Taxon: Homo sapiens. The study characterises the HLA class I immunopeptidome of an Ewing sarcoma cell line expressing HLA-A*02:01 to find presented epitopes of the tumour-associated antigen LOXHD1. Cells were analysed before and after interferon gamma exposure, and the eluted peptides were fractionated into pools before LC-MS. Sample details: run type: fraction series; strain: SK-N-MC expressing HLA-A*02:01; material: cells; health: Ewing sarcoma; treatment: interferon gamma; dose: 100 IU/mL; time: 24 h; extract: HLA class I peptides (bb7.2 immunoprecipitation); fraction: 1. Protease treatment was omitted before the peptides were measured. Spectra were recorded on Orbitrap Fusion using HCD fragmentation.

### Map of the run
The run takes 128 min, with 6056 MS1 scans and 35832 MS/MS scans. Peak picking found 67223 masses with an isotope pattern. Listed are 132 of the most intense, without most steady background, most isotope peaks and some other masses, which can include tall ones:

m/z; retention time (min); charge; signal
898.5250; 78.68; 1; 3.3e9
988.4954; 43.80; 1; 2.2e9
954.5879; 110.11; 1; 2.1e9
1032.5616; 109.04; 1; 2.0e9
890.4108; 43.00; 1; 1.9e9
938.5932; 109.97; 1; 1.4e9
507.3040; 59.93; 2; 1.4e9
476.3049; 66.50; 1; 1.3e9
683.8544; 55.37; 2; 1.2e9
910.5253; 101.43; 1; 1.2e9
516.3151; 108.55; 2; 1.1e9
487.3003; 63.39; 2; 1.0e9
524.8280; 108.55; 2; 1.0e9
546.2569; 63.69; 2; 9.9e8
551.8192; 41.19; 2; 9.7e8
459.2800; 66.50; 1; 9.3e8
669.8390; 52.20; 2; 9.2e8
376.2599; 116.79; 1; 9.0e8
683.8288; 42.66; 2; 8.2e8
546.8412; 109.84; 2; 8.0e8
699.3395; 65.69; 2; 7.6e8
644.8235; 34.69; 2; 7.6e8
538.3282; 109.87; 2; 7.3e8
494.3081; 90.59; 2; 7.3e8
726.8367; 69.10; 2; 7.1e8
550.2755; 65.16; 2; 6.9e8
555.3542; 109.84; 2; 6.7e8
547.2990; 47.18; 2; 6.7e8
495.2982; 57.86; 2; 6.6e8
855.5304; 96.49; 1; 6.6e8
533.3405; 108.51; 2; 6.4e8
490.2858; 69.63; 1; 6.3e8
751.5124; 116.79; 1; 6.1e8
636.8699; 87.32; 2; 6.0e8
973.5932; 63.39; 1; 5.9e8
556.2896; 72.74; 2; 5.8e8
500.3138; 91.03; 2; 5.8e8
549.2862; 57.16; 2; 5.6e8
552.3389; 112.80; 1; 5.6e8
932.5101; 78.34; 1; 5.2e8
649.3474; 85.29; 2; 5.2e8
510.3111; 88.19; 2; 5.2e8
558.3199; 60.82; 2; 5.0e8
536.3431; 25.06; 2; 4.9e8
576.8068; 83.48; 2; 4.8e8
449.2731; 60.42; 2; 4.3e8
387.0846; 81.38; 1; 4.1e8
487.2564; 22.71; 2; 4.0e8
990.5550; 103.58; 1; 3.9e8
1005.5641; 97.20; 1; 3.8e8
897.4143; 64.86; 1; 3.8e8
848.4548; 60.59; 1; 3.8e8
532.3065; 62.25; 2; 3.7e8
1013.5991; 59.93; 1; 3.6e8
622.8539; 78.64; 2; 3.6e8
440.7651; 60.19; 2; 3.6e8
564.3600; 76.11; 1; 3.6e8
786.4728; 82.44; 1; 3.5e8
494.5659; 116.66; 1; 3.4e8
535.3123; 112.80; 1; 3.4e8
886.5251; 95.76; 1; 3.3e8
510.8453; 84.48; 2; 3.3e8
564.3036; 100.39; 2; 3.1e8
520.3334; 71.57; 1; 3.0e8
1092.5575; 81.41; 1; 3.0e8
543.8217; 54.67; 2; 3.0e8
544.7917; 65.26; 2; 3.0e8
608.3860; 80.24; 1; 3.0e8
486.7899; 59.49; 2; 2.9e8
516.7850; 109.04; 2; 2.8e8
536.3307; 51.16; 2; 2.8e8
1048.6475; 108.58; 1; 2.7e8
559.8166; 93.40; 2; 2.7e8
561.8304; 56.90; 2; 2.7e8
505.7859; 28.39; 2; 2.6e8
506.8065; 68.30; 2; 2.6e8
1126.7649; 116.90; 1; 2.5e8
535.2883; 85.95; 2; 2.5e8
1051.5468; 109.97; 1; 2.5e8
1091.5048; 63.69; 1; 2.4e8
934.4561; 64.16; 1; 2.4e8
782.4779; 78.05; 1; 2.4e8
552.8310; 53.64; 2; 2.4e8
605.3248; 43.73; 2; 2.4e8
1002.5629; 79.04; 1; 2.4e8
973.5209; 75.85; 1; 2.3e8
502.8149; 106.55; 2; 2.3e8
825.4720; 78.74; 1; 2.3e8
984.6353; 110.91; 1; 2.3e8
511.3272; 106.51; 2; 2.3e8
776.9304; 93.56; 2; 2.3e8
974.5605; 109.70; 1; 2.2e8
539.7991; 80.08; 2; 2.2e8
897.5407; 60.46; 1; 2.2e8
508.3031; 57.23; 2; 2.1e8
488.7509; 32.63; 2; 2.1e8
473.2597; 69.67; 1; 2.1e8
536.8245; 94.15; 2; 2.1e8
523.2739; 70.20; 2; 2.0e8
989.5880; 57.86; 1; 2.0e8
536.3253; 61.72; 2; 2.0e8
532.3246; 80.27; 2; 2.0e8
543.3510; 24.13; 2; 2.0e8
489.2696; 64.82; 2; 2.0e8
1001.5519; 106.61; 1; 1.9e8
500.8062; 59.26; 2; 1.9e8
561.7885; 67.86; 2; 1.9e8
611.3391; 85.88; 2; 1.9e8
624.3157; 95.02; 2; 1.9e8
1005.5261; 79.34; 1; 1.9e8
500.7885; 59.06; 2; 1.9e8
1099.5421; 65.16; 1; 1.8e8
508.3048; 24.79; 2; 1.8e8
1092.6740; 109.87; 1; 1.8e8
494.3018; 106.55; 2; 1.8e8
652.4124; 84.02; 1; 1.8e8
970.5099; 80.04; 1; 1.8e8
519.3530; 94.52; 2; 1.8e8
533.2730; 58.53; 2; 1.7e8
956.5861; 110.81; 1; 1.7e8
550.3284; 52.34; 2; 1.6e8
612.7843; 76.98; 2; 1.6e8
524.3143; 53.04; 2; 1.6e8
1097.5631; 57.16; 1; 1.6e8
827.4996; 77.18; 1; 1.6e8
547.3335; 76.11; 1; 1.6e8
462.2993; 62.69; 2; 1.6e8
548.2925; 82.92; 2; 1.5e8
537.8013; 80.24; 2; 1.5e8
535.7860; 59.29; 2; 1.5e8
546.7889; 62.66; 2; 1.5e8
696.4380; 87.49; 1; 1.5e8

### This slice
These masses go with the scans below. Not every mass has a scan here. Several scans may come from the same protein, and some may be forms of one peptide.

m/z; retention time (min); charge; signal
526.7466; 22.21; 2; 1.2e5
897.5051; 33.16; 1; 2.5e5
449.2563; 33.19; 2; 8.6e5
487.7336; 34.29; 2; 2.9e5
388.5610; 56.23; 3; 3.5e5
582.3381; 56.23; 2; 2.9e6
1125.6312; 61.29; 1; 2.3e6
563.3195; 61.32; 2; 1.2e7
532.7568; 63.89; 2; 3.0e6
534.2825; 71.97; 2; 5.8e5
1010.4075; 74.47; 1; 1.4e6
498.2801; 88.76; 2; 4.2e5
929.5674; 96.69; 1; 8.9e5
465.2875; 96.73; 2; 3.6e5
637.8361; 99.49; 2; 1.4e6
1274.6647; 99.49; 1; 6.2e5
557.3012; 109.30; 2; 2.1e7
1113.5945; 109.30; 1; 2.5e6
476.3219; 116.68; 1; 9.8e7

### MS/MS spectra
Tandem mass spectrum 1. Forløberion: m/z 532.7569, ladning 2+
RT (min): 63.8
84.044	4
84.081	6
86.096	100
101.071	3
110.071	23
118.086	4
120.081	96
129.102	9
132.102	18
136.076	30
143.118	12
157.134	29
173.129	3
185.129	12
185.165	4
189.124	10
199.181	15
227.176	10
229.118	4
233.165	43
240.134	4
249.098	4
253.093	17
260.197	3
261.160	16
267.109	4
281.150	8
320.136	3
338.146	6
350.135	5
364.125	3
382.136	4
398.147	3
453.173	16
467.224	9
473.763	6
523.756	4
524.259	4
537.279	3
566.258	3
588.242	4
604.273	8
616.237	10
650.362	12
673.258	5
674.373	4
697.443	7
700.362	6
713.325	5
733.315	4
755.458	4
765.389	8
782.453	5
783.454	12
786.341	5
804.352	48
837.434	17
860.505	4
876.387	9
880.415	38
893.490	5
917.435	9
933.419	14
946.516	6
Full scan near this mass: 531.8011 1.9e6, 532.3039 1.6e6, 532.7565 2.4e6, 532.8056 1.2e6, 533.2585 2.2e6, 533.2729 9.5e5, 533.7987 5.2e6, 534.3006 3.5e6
Best hit: FLAEHDYGL
Match probability: 99%
Assignments: 132.102 -> y(1); 189.124 -> y(2); 604.273 -> y(5); 733.315 -> y(6); 804.352 -> y(7); 917.435 -> y(8); 261.160 -> b(2); 713.325 -> b(6); 876.387 -> b(7); 933.419 -> b(8); 786.341 -> y(7)-H2O; 233.165 -> a(2); 523.756 -> parent-H2O++; 157.134 -> int. LA-CO; 185.129 -> int. LA; 249.098 -> int. EH-H2O; 253.093 -> int. HD; 267.109 -> int. EH; 320.136 -> int. AEH-H2O; 338.146 -> int. AEH; 364.125 -> int. EHD-H2O; 382.136 -> int. EHD; 453.173 -> int. AEHD; 84.044 -> imm. E-H2O; 86.096 -> imm. L/I; 110.071 -> imm. H; 120.081 -> imm. F; 136.076 -> imm. Y; 524.259 -> parent-H2O++ isotope

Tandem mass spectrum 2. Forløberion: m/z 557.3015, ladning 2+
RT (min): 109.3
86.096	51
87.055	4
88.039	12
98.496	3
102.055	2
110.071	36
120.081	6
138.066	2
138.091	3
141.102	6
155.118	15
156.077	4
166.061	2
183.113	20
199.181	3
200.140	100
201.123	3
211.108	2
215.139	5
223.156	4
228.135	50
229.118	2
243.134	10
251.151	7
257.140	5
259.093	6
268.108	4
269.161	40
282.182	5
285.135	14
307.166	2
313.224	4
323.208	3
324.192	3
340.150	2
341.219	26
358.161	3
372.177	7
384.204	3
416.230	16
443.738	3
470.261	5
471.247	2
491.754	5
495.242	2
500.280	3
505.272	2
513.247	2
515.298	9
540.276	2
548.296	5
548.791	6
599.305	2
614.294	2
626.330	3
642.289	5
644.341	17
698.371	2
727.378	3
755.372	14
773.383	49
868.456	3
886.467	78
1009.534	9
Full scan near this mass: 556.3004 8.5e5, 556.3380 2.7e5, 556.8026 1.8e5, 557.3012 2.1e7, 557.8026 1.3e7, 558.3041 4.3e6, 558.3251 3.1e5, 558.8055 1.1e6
Best hit: NLLEEVFHL
Match probability: 99%
Assignments: 269.161 -> y(2); 416.230 -> y(3); 515.298 -> y(4); 644.341 -> y(5); 773.383 -> y(6); 886.467 -> y(7); 443.738 -> y(7)++; 500.280 -> y(8)++; 228.135 -> b(2); 341.219 -> b(3); 470.261 -> b(4); 599.305 -> b(5); 698.371 -> b(6); 491.754 -> b(8)++; 251.151 -> y(2)-H2O; 626.330 -> y(5)-H2O; 755.372 -> y(6)-H2O; 868.456 -> y(7)-H2O; 211.108 -> b(2)-NH3; 323.208 -> b(3)-H2O; 324.192 -> b(3)-NH3; 87.055 -> a(1); 200.140 -> a(2); 313.224 -> a(3); 548.296 -> parent-H2O++; 548.791 -> parent-NH3++; 201.123 -> int. EV-CO; 215.139 -> int. LE-CO; 229.118 -> int. EV; 243.134 -> int. LE; 257.140 -> int. FH-CO; 259.093 -> int. EE; 285.135 -> int. FH; 340.150 -> int. EEV-H2O; 358.161 -> int. EEV; 372.177 -> int. LEE; 384.204 -> int. VFH; 471.247 -> int. LEEV; 513.247 -> int. EVFH; 86.096 -> imm. L/I; 102.055 -> imm. E; 110.071 -> imm. H; 120.081 -> imm. F

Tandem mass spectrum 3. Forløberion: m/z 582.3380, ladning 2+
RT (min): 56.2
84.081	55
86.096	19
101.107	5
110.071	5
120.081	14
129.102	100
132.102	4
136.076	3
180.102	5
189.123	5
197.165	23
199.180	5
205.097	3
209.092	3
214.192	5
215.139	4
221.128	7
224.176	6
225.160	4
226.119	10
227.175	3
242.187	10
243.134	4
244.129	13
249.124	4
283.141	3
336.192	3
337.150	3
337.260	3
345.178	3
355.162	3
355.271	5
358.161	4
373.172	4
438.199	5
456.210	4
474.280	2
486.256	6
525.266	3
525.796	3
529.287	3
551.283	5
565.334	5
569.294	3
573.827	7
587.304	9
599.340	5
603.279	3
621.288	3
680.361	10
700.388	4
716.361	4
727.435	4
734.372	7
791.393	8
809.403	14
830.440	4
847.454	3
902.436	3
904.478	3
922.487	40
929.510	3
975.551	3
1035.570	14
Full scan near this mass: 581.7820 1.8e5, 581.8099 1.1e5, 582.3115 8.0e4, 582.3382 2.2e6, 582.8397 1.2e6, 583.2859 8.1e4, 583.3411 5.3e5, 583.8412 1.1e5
Best hit: KIIEDKTFGL
Match probability: 99%
Assignments: 132.102 -> y(1); 189.123 -> y(2); 336.192 -> y(3); 565.334 -> y(5); 680.361 -> y(6); 809.403 -> y(7); 922.487 -> y(8); 1035.570 -> y(9); 242.187 -> b(2); 355.271 -> b(3); 599.340 -> b(5); 727.435 -> b(6); 975.551 -> b(8); 791.393 -> y(7)-H2O; 904.478 -> y(8)-H2O; 224.176 -> b(2)-H2O; 225.160 -> b(2)-NH3; 337.260 -> b(3)-H2O; 101.107 -> a(1); 214.192 -> a(2); 573.827 -> parent-NH3++; 345.178 -> int. DKT; 355.162 -> int. EDK-H2O; 358.161 -> int. IED; 373.172 -> int. EDK; 486.256 -> int. IEDK; 84.081 -> imm. K-NH3; 86.096 -> imm. L/I; 120.081 -> imm. F

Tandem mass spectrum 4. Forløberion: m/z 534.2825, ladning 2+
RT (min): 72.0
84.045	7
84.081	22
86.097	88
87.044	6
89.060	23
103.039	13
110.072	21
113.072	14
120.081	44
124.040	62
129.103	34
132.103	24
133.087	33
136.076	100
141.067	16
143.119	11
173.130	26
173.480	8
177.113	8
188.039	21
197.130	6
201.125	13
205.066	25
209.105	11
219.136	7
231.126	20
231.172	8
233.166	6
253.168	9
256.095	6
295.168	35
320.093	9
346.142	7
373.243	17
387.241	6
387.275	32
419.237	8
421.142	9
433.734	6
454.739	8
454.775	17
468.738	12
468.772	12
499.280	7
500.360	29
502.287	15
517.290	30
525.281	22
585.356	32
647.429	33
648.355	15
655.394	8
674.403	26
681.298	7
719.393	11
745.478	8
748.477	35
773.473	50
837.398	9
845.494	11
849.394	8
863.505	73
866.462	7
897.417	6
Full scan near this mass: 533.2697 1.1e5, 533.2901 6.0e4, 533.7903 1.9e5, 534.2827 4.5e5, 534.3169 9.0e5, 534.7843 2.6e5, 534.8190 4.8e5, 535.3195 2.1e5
Best hit: GM[Oxidation]DTFIRVL
Match probability: 99%
Assignments: 132.103 -> y(1); 231.172 -> y(2); 387.275 -> y(3); 500.360 -> y(4); 647.429 -> y(5); 748.477 -> y(6); 863.505 -> y(7); 205.066 -> b(2); 320.093 -> b(3); 421.142 -> b(4); 681.298 -> b(6); 837.398 -> b(7); 468.738 -> b(8)++; 845.494 -> y(7)-H2O; 141.067 -> b(2)-CH4SO; 256.095 -> b(3)-CH4SO; 502.287 -> parent-CH4SO++; 525.281 -> parent-H2O++; 86.097 -> imm. L/I; 120.081 -> imm. F

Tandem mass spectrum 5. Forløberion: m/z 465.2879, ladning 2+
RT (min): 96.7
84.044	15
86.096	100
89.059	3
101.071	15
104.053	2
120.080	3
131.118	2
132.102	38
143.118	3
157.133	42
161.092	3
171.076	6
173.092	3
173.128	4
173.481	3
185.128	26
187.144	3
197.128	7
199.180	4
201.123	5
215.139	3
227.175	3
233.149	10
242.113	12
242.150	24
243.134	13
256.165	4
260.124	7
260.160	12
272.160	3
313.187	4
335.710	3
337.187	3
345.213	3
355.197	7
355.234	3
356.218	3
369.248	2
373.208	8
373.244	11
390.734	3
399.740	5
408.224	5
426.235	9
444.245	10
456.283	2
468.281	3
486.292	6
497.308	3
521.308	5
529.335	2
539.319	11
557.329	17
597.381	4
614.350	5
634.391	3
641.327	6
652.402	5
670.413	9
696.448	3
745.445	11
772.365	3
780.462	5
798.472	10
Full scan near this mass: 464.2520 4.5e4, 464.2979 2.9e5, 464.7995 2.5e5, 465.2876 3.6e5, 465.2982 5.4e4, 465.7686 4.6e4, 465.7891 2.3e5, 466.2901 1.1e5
Best hit: ALSTALLQL
Match probability: 99%
Assignments: 132.102 -> y(1); 260.160 -> y(2); 373.244 -> y(3); 745.445 -> y(7); 185.128 -> b(2); 272.160 -> b(3); 373.208 -> b(4); 444.245 -> b(5); 557.329 -> b(6); 670.413 -> b(7); 798.472 -> b(8); 242.150 -> y(2)-H2O; 243.134 -> y(2)-NH3; 355.234 -> y(3)-H2O; 356.218 -> y(3)-NH3; 355.197 -> b(4)-H2O; 426.235 -> b(5)-H2O; 539.319 -> b(6)-H2O; 652.402 -> b(7)-H2O; 780.462 -> b(8)-H2O; 157.133 -> a(2); 345.213 -> a(4); 529.335 -> a(6); 456.283 -> parent-H2O++; 173.092 -> int. TA; 173.128 -> int. LS-CO; 199.180 -> int. LL-CO; 201.123 -> int. LS; 227.175 -> int. LL; 242.113 -> int. STA-H2O; 260.124 -> int. STA; 84.044 -> imm. Q-NH3; 86.096 -> imm. L/I; 101.071 -> imm. Q

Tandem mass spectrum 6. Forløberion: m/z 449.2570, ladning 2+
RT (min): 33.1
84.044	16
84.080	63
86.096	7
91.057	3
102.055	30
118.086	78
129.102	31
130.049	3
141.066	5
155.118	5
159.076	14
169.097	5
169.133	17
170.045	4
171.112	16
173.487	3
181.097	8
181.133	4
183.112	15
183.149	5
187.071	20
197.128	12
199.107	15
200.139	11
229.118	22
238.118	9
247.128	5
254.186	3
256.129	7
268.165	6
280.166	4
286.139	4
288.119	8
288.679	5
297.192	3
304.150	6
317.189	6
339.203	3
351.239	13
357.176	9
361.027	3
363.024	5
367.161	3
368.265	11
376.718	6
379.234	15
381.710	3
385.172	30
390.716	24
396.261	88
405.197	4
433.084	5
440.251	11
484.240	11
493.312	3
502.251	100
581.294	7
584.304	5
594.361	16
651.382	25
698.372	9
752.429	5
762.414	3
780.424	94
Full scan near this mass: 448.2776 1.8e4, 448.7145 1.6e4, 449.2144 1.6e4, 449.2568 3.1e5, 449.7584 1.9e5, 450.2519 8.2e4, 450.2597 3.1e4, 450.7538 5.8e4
Best hit: KAPVPTGEV
Match probability: 99%
Assignments: 118.086 -> y(1); 247.128 -> y(2); 304.150 -> y(3); 405.197 -> y(4); 502.251 -> y(5); 698.372 -> y(7); 200.139 -> b(2); 297.192 -> b(3); 396.261 -> b(4); 493.312 -> b(5); 594.361 -> b(6); 651.382 -> b(7); 780.424 -> b(8); 390.716 -> b(8)++; 229.118 -> y(2)-H2O; 286.139 -> y(3)-H2O; 484.240 -> y(5)-H2O; 183.112 -> b(2)-NH3; 280.166 -> b(3)-NH3; 379.234 -> b(4)-NH3; 288.679 -> b(6)-H2O++; 317.189 -> b(7)-H2O++; 762.414 -> b(8)-H2O; 381.710 -> b(8)-H2O++; 368.265 -> a(4); 752.429 -> a(8); 440.251 -> parent-H2O++; 141.066 -> int. TG-H2O; 159.076 -> int. TG; 169.097 -> int. AP; 169.133 -> int. PV-CO; 171.112 -> int. PT-CO; 181.097 -> int. PT-H2O; 187.071 -> int. GE; 197.128 -> int. PV; 199.107 -> int. PT; 238.118 -> int. PTG-H2O; 256.129 -> int. PTG; 268.165 -> int. APV; 288.119 -> int. TGE; 385.172 -> int. PTGE; 581.294 -> int. PVPTGE; 84.044 -> imm. E-H2O; 84.080 -> imm. K-NH3; 102.055 -> imm. E

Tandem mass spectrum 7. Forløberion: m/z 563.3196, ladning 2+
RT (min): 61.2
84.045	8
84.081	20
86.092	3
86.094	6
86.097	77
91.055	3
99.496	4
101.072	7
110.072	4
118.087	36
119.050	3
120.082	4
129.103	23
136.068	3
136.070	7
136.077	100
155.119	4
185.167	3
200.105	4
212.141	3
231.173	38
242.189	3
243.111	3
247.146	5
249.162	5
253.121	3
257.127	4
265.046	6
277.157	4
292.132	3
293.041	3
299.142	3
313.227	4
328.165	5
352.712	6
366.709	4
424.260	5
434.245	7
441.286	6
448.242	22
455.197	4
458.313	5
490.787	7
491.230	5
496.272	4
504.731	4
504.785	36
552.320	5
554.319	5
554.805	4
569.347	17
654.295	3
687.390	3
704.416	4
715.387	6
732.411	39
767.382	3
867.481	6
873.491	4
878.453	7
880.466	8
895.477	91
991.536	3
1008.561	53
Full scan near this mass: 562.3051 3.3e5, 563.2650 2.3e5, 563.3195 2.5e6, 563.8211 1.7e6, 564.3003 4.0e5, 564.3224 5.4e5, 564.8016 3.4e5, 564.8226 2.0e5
Best hit: KLAQQYYLV
Match probability: 99%
Assignments: 118.087 -> y(1); 231.173 -> y(2); 242.189 -> b(2); 313.227 -> b(3); 441.286 -> b(4); 569.347 -> b(5); 732.411 -> b(6); 366.709 -> b(6)++; 895.477 -> b(7); 448.242 -> b(7)++; 1008.561 -> b(8); 504.785 -> b(8)++; 424.260 -> b(4)-NH3; 212.141 -> b(4)-H2O++; 552.320 -> b(5)-NH3; 715.387 -> b(6)-NH3; 878.453 -> b(7)-NH3; 991.536 -> b(8)-NH3; 496.272 -> b(8)-NH3++; 704.416 -> a(6); 867.481 -> a(7); 554.319 -> parent-H2O++; 200.105 -> int. AQ; 249.162 -> int. YL-CO; 257.127 -> int. QQ; 277.157 -> int. YL; 292.132 -> int. QY; 328.165 -> int. AQQ; 455.197 -> int. QYY; 491.230 -> int. AQQY; 84.045 -> imm. Q-NH3; 84.081 -> imm. K-NH3; 86.097 -> imm. L/I; 101.072 -> imm. Q; 136.077 -> imm. Y

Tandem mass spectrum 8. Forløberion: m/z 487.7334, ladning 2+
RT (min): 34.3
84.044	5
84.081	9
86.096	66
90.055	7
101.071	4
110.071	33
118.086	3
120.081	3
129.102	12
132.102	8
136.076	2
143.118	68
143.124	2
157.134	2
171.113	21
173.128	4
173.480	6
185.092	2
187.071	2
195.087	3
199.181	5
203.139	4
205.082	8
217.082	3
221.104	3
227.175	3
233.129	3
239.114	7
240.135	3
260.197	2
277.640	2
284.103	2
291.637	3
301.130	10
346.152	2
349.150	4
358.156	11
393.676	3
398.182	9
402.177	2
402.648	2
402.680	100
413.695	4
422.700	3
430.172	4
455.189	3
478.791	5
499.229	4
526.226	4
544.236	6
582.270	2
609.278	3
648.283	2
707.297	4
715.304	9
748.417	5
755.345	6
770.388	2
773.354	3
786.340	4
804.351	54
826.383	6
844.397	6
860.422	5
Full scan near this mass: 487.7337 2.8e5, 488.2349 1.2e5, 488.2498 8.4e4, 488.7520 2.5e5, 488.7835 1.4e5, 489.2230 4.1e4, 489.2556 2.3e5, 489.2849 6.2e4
Best hit: GLPYHTTDA
Match probability: 99%
Assignments: 90.055 -> y(1); 205.082 -> y(2); 544.236 -> y(5); 707.297 -> y(6); 804.351 -> y(7); 402.680 -> y(7)++; 171.113 -> b(2); 770.388 -> b(7); 187.071 -> y(2)-H2O; 526.226 -> y(5)-H2O; 786.340 -> y(7)-H2O; 393.676 -> y(7)-H2O++; 143.118 -> a(2); 217.082 -> int. TD; 221.104 -> int. HT-H2O; 239.114 -> int. HT; 301.130 -> int. YH; 398.182 -> int. PYH; 402.177 -> int. YHT; 455.189 -> int. HTTD; 499.229 -> int. PYHT; 715.304 -> int. PYHTTD; 86.096 -> imm. L/I; 110.071 -> imm. H; 136.076 -> imm. Y

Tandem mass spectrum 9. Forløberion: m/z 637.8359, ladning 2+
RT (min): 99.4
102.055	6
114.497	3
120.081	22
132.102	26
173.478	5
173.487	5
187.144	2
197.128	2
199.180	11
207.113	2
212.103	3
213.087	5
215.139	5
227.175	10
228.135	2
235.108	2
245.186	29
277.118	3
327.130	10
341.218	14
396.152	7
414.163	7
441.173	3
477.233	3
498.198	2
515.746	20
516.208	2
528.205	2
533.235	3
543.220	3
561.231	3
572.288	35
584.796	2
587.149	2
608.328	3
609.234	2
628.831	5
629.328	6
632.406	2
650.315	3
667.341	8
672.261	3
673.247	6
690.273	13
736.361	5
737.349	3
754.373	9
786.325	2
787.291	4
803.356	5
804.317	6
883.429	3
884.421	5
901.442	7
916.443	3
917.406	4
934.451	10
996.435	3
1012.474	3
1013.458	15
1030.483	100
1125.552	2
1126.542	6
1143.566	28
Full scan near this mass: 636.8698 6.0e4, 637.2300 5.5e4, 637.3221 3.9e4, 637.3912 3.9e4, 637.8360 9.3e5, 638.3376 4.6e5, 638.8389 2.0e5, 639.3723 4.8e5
Best hit: ILNPDNSFEIL
Match probability: 99%
Assignments: 132.102 -> y(1); 245.186 -> y(2); 608.328 -> y(5); 934.451 -> y(8); 227.175 -> b(2); 341.218 -> b(3); 667.341 -> b(6); 754.373 -> b(7); 901.442 -> b(8); 1030.483 -> b(9); 1143.566 -> b(10); 916.443 -> y(8)-H2O; 650.315 -> b(6)-NH3; 736.361 -> b(7)-H2O; 737.349 -> b(7)-NH3; 883.429 -> b(8)-H2O; 884.421 -> b(8)-NH3; 1012.474 -> b(9)-H2O; 1013.458 -> b(9)-NH3; 1125.552 -> b(10)-H2O; 1126.542 -> b(10)-NH3; 199.180 -> a(2); 628.831 -> parent-H2O++; 629.328 -> parent-NH3++; 207.113 -> int. SF-CO; 212.103 -> int. NP; 213.087 -> int. PD; 228.135 -> int. LN; 235.108 -> int. SF; 277.118 -> int. FE; 327.130 -> int. NPD; 414.163 -> int. PDNS; 441.173 -> int. NPDN; 477.233 -> int. SFEI; 561.231 -> int. PDNSF; 690.273 -> int. PDNSFE; 102.055 -> imm. E; 120.081 -> imm. F

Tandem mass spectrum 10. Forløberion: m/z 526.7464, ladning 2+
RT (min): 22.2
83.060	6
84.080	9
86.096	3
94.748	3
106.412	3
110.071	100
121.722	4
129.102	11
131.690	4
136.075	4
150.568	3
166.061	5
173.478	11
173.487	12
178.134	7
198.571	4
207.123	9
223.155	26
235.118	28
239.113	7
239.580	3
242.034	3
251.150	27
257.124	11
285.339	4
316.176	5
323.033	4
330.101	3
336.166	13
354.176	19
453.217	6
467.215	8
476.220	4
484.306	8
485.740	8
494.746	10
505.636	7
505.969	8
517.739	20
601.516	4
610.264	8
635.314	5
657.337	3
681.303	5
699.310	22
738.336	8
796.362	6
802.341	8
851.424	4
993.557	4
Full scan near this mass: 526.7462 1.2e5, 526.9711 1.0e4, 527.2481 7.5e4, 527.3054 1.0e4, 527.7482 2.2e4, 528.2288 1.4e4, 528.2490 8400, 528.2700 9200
Best hit: HLM[Oxidation]ETAPHT
Match probability: 85%
Assignments: 257.124 -> y(2); 354.176 -> y(3); 802.341 -> y(7); 251.150 -> b(2); 699.310 -> b(6); 796.362 -> b(7); 467.215 -> b(8)++; 239.113 -> y(2)-H2O; 336.166 -> y(3)-H2O; 738.336 -> y(7)-CH4SO; 851.424 -> y(8)-CH4SO; 610.264 -> b(5)-H2O; 635.314 -> b(6)-CH4SO; 681.303 -> b(6)-H2O; 223.155 -> a(2); 494.746 -> parent-CH4SO++; 517.739 -> parent-H2O++; 207.123 -> int. PH-CO; 235.118 -> int. PH; 86.096 -> imm. L/I; 110.071 -> imm. H

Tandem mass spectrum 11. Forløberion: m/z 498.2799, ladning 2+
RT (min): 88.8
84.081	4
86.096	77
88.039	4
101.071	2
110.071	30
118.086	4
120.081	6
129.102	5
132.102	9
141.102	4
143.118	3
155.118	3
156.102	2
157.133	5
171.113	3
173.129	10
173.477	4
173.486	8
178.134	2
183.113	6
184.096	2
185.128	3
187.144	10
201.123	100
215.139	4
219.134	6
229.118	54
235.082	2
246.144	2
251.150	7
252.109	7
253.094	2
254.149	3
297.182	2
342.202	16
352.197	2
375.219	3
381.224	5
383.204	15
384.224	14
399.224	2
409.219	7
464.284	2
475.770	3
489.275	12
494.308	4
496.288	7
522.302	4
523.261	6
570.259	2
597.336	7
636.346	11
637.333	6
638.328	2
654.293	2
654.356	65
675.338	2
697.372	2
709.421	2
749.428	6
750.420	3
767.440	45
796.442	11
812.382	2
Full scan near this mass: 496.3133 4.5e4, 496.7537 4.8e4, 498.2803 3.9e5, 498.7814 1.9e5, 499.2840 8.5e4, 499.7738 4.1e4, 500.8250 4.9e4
Best hit: DLLGTLHNL
Match probability: 99%
Assignments: 132.102 -> y(1); 246.144 -> y(2); 383.204 -> y(3); 496.288 -> y(4); 597.336 -> y(5); 654.356 -> y(6); 767.440 -> y(7); 384.224 -> y(7)++; 229.118 -> b(2); 342.202 -> b(3); 399.224 -> b(4); 750.420 -> b(7); 636.346 -> y(6)-H2O; 637.333 -> y(6)-NH3; 749.428 -> y(7)-H2O; 375.219 -> y(7)-H2O++; 88.039 -> a(1); 201.123 -> a(2); 489.275 -> parent-H2O++; 143.118 -> int. LG-CO; 171.113 -> int. LG; 187.144 -> int. TL-CO; 215.139 -> int. TL; 251.150 -> int. LH; 252.109 -> int. HN; 352.197 -> int. TLH; 409.219 -> int. GTLH; 86.096 -> imm. L/I; 110.071 -> imm. H

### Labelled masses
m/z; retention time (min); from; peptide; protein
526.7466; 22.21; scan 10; HLM[Oxidation]ETAPHT; VIRMA
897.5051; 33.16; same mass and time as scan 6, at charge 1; KAPVPTGEV; CANX
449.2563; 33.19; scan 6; KAPVPTGEV; CANX
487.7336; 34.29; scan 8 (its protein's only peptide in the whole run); GLPYHTTDA; RBM24 (or a close relative) (rests on one peptide)
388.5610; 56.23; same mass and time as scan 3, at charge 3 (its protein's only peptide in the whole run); KIIEDKTFGL; ZC3H15 (rests on one peptide)
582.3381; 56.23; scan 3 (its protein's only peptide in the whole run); KIIEDKTFGL; ZC3H15 (rests on one peptide)
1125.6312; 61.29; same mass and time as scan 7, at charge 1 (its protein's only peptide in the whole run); KLAQQYYLV; PSMA2 (rests on one peptide)
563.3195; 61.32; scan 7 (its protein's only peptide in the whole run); KLAQQYYLV; PSMA2 (rests on one peptide)
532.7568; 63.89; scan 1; FLAEHDYGL; VIRMA
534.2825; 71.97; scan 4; GM[Oxidation]DTFIRVL; VIRMA
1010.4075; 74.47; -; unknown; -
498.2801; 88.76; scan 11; DLLGTLHNL; VIRMA
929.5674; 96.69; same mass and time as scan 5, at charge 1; ALSTALLQL; RAVER1
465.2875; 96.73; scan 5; ALSTALLQL; RAVER1
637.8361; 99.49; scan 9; ILNPDNSFEIL; CANX
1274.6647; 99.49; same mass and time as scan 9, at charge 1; ILNPDNSFEIL; CANX
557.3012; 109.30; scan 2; NLLEEVFHL; VIRMA
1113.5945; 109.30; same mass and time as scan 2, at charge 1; NLLEEVFHL; VIRMA
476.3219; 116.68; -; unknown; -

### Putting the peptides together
- Scans 1, 2, 4, 10 and 11: 5 peptides of Protein virilizer homolog (VIRMA, Q69YN4). These scans cover residues 629-644, 791-799, 968-976 and 1353-1361 of its 1812 residues.
- Scans 6 and 9: 2 peptides of Calnexin (CANX, P27824). These scans cover residues 61-69 and 241-251 of its 592 residues.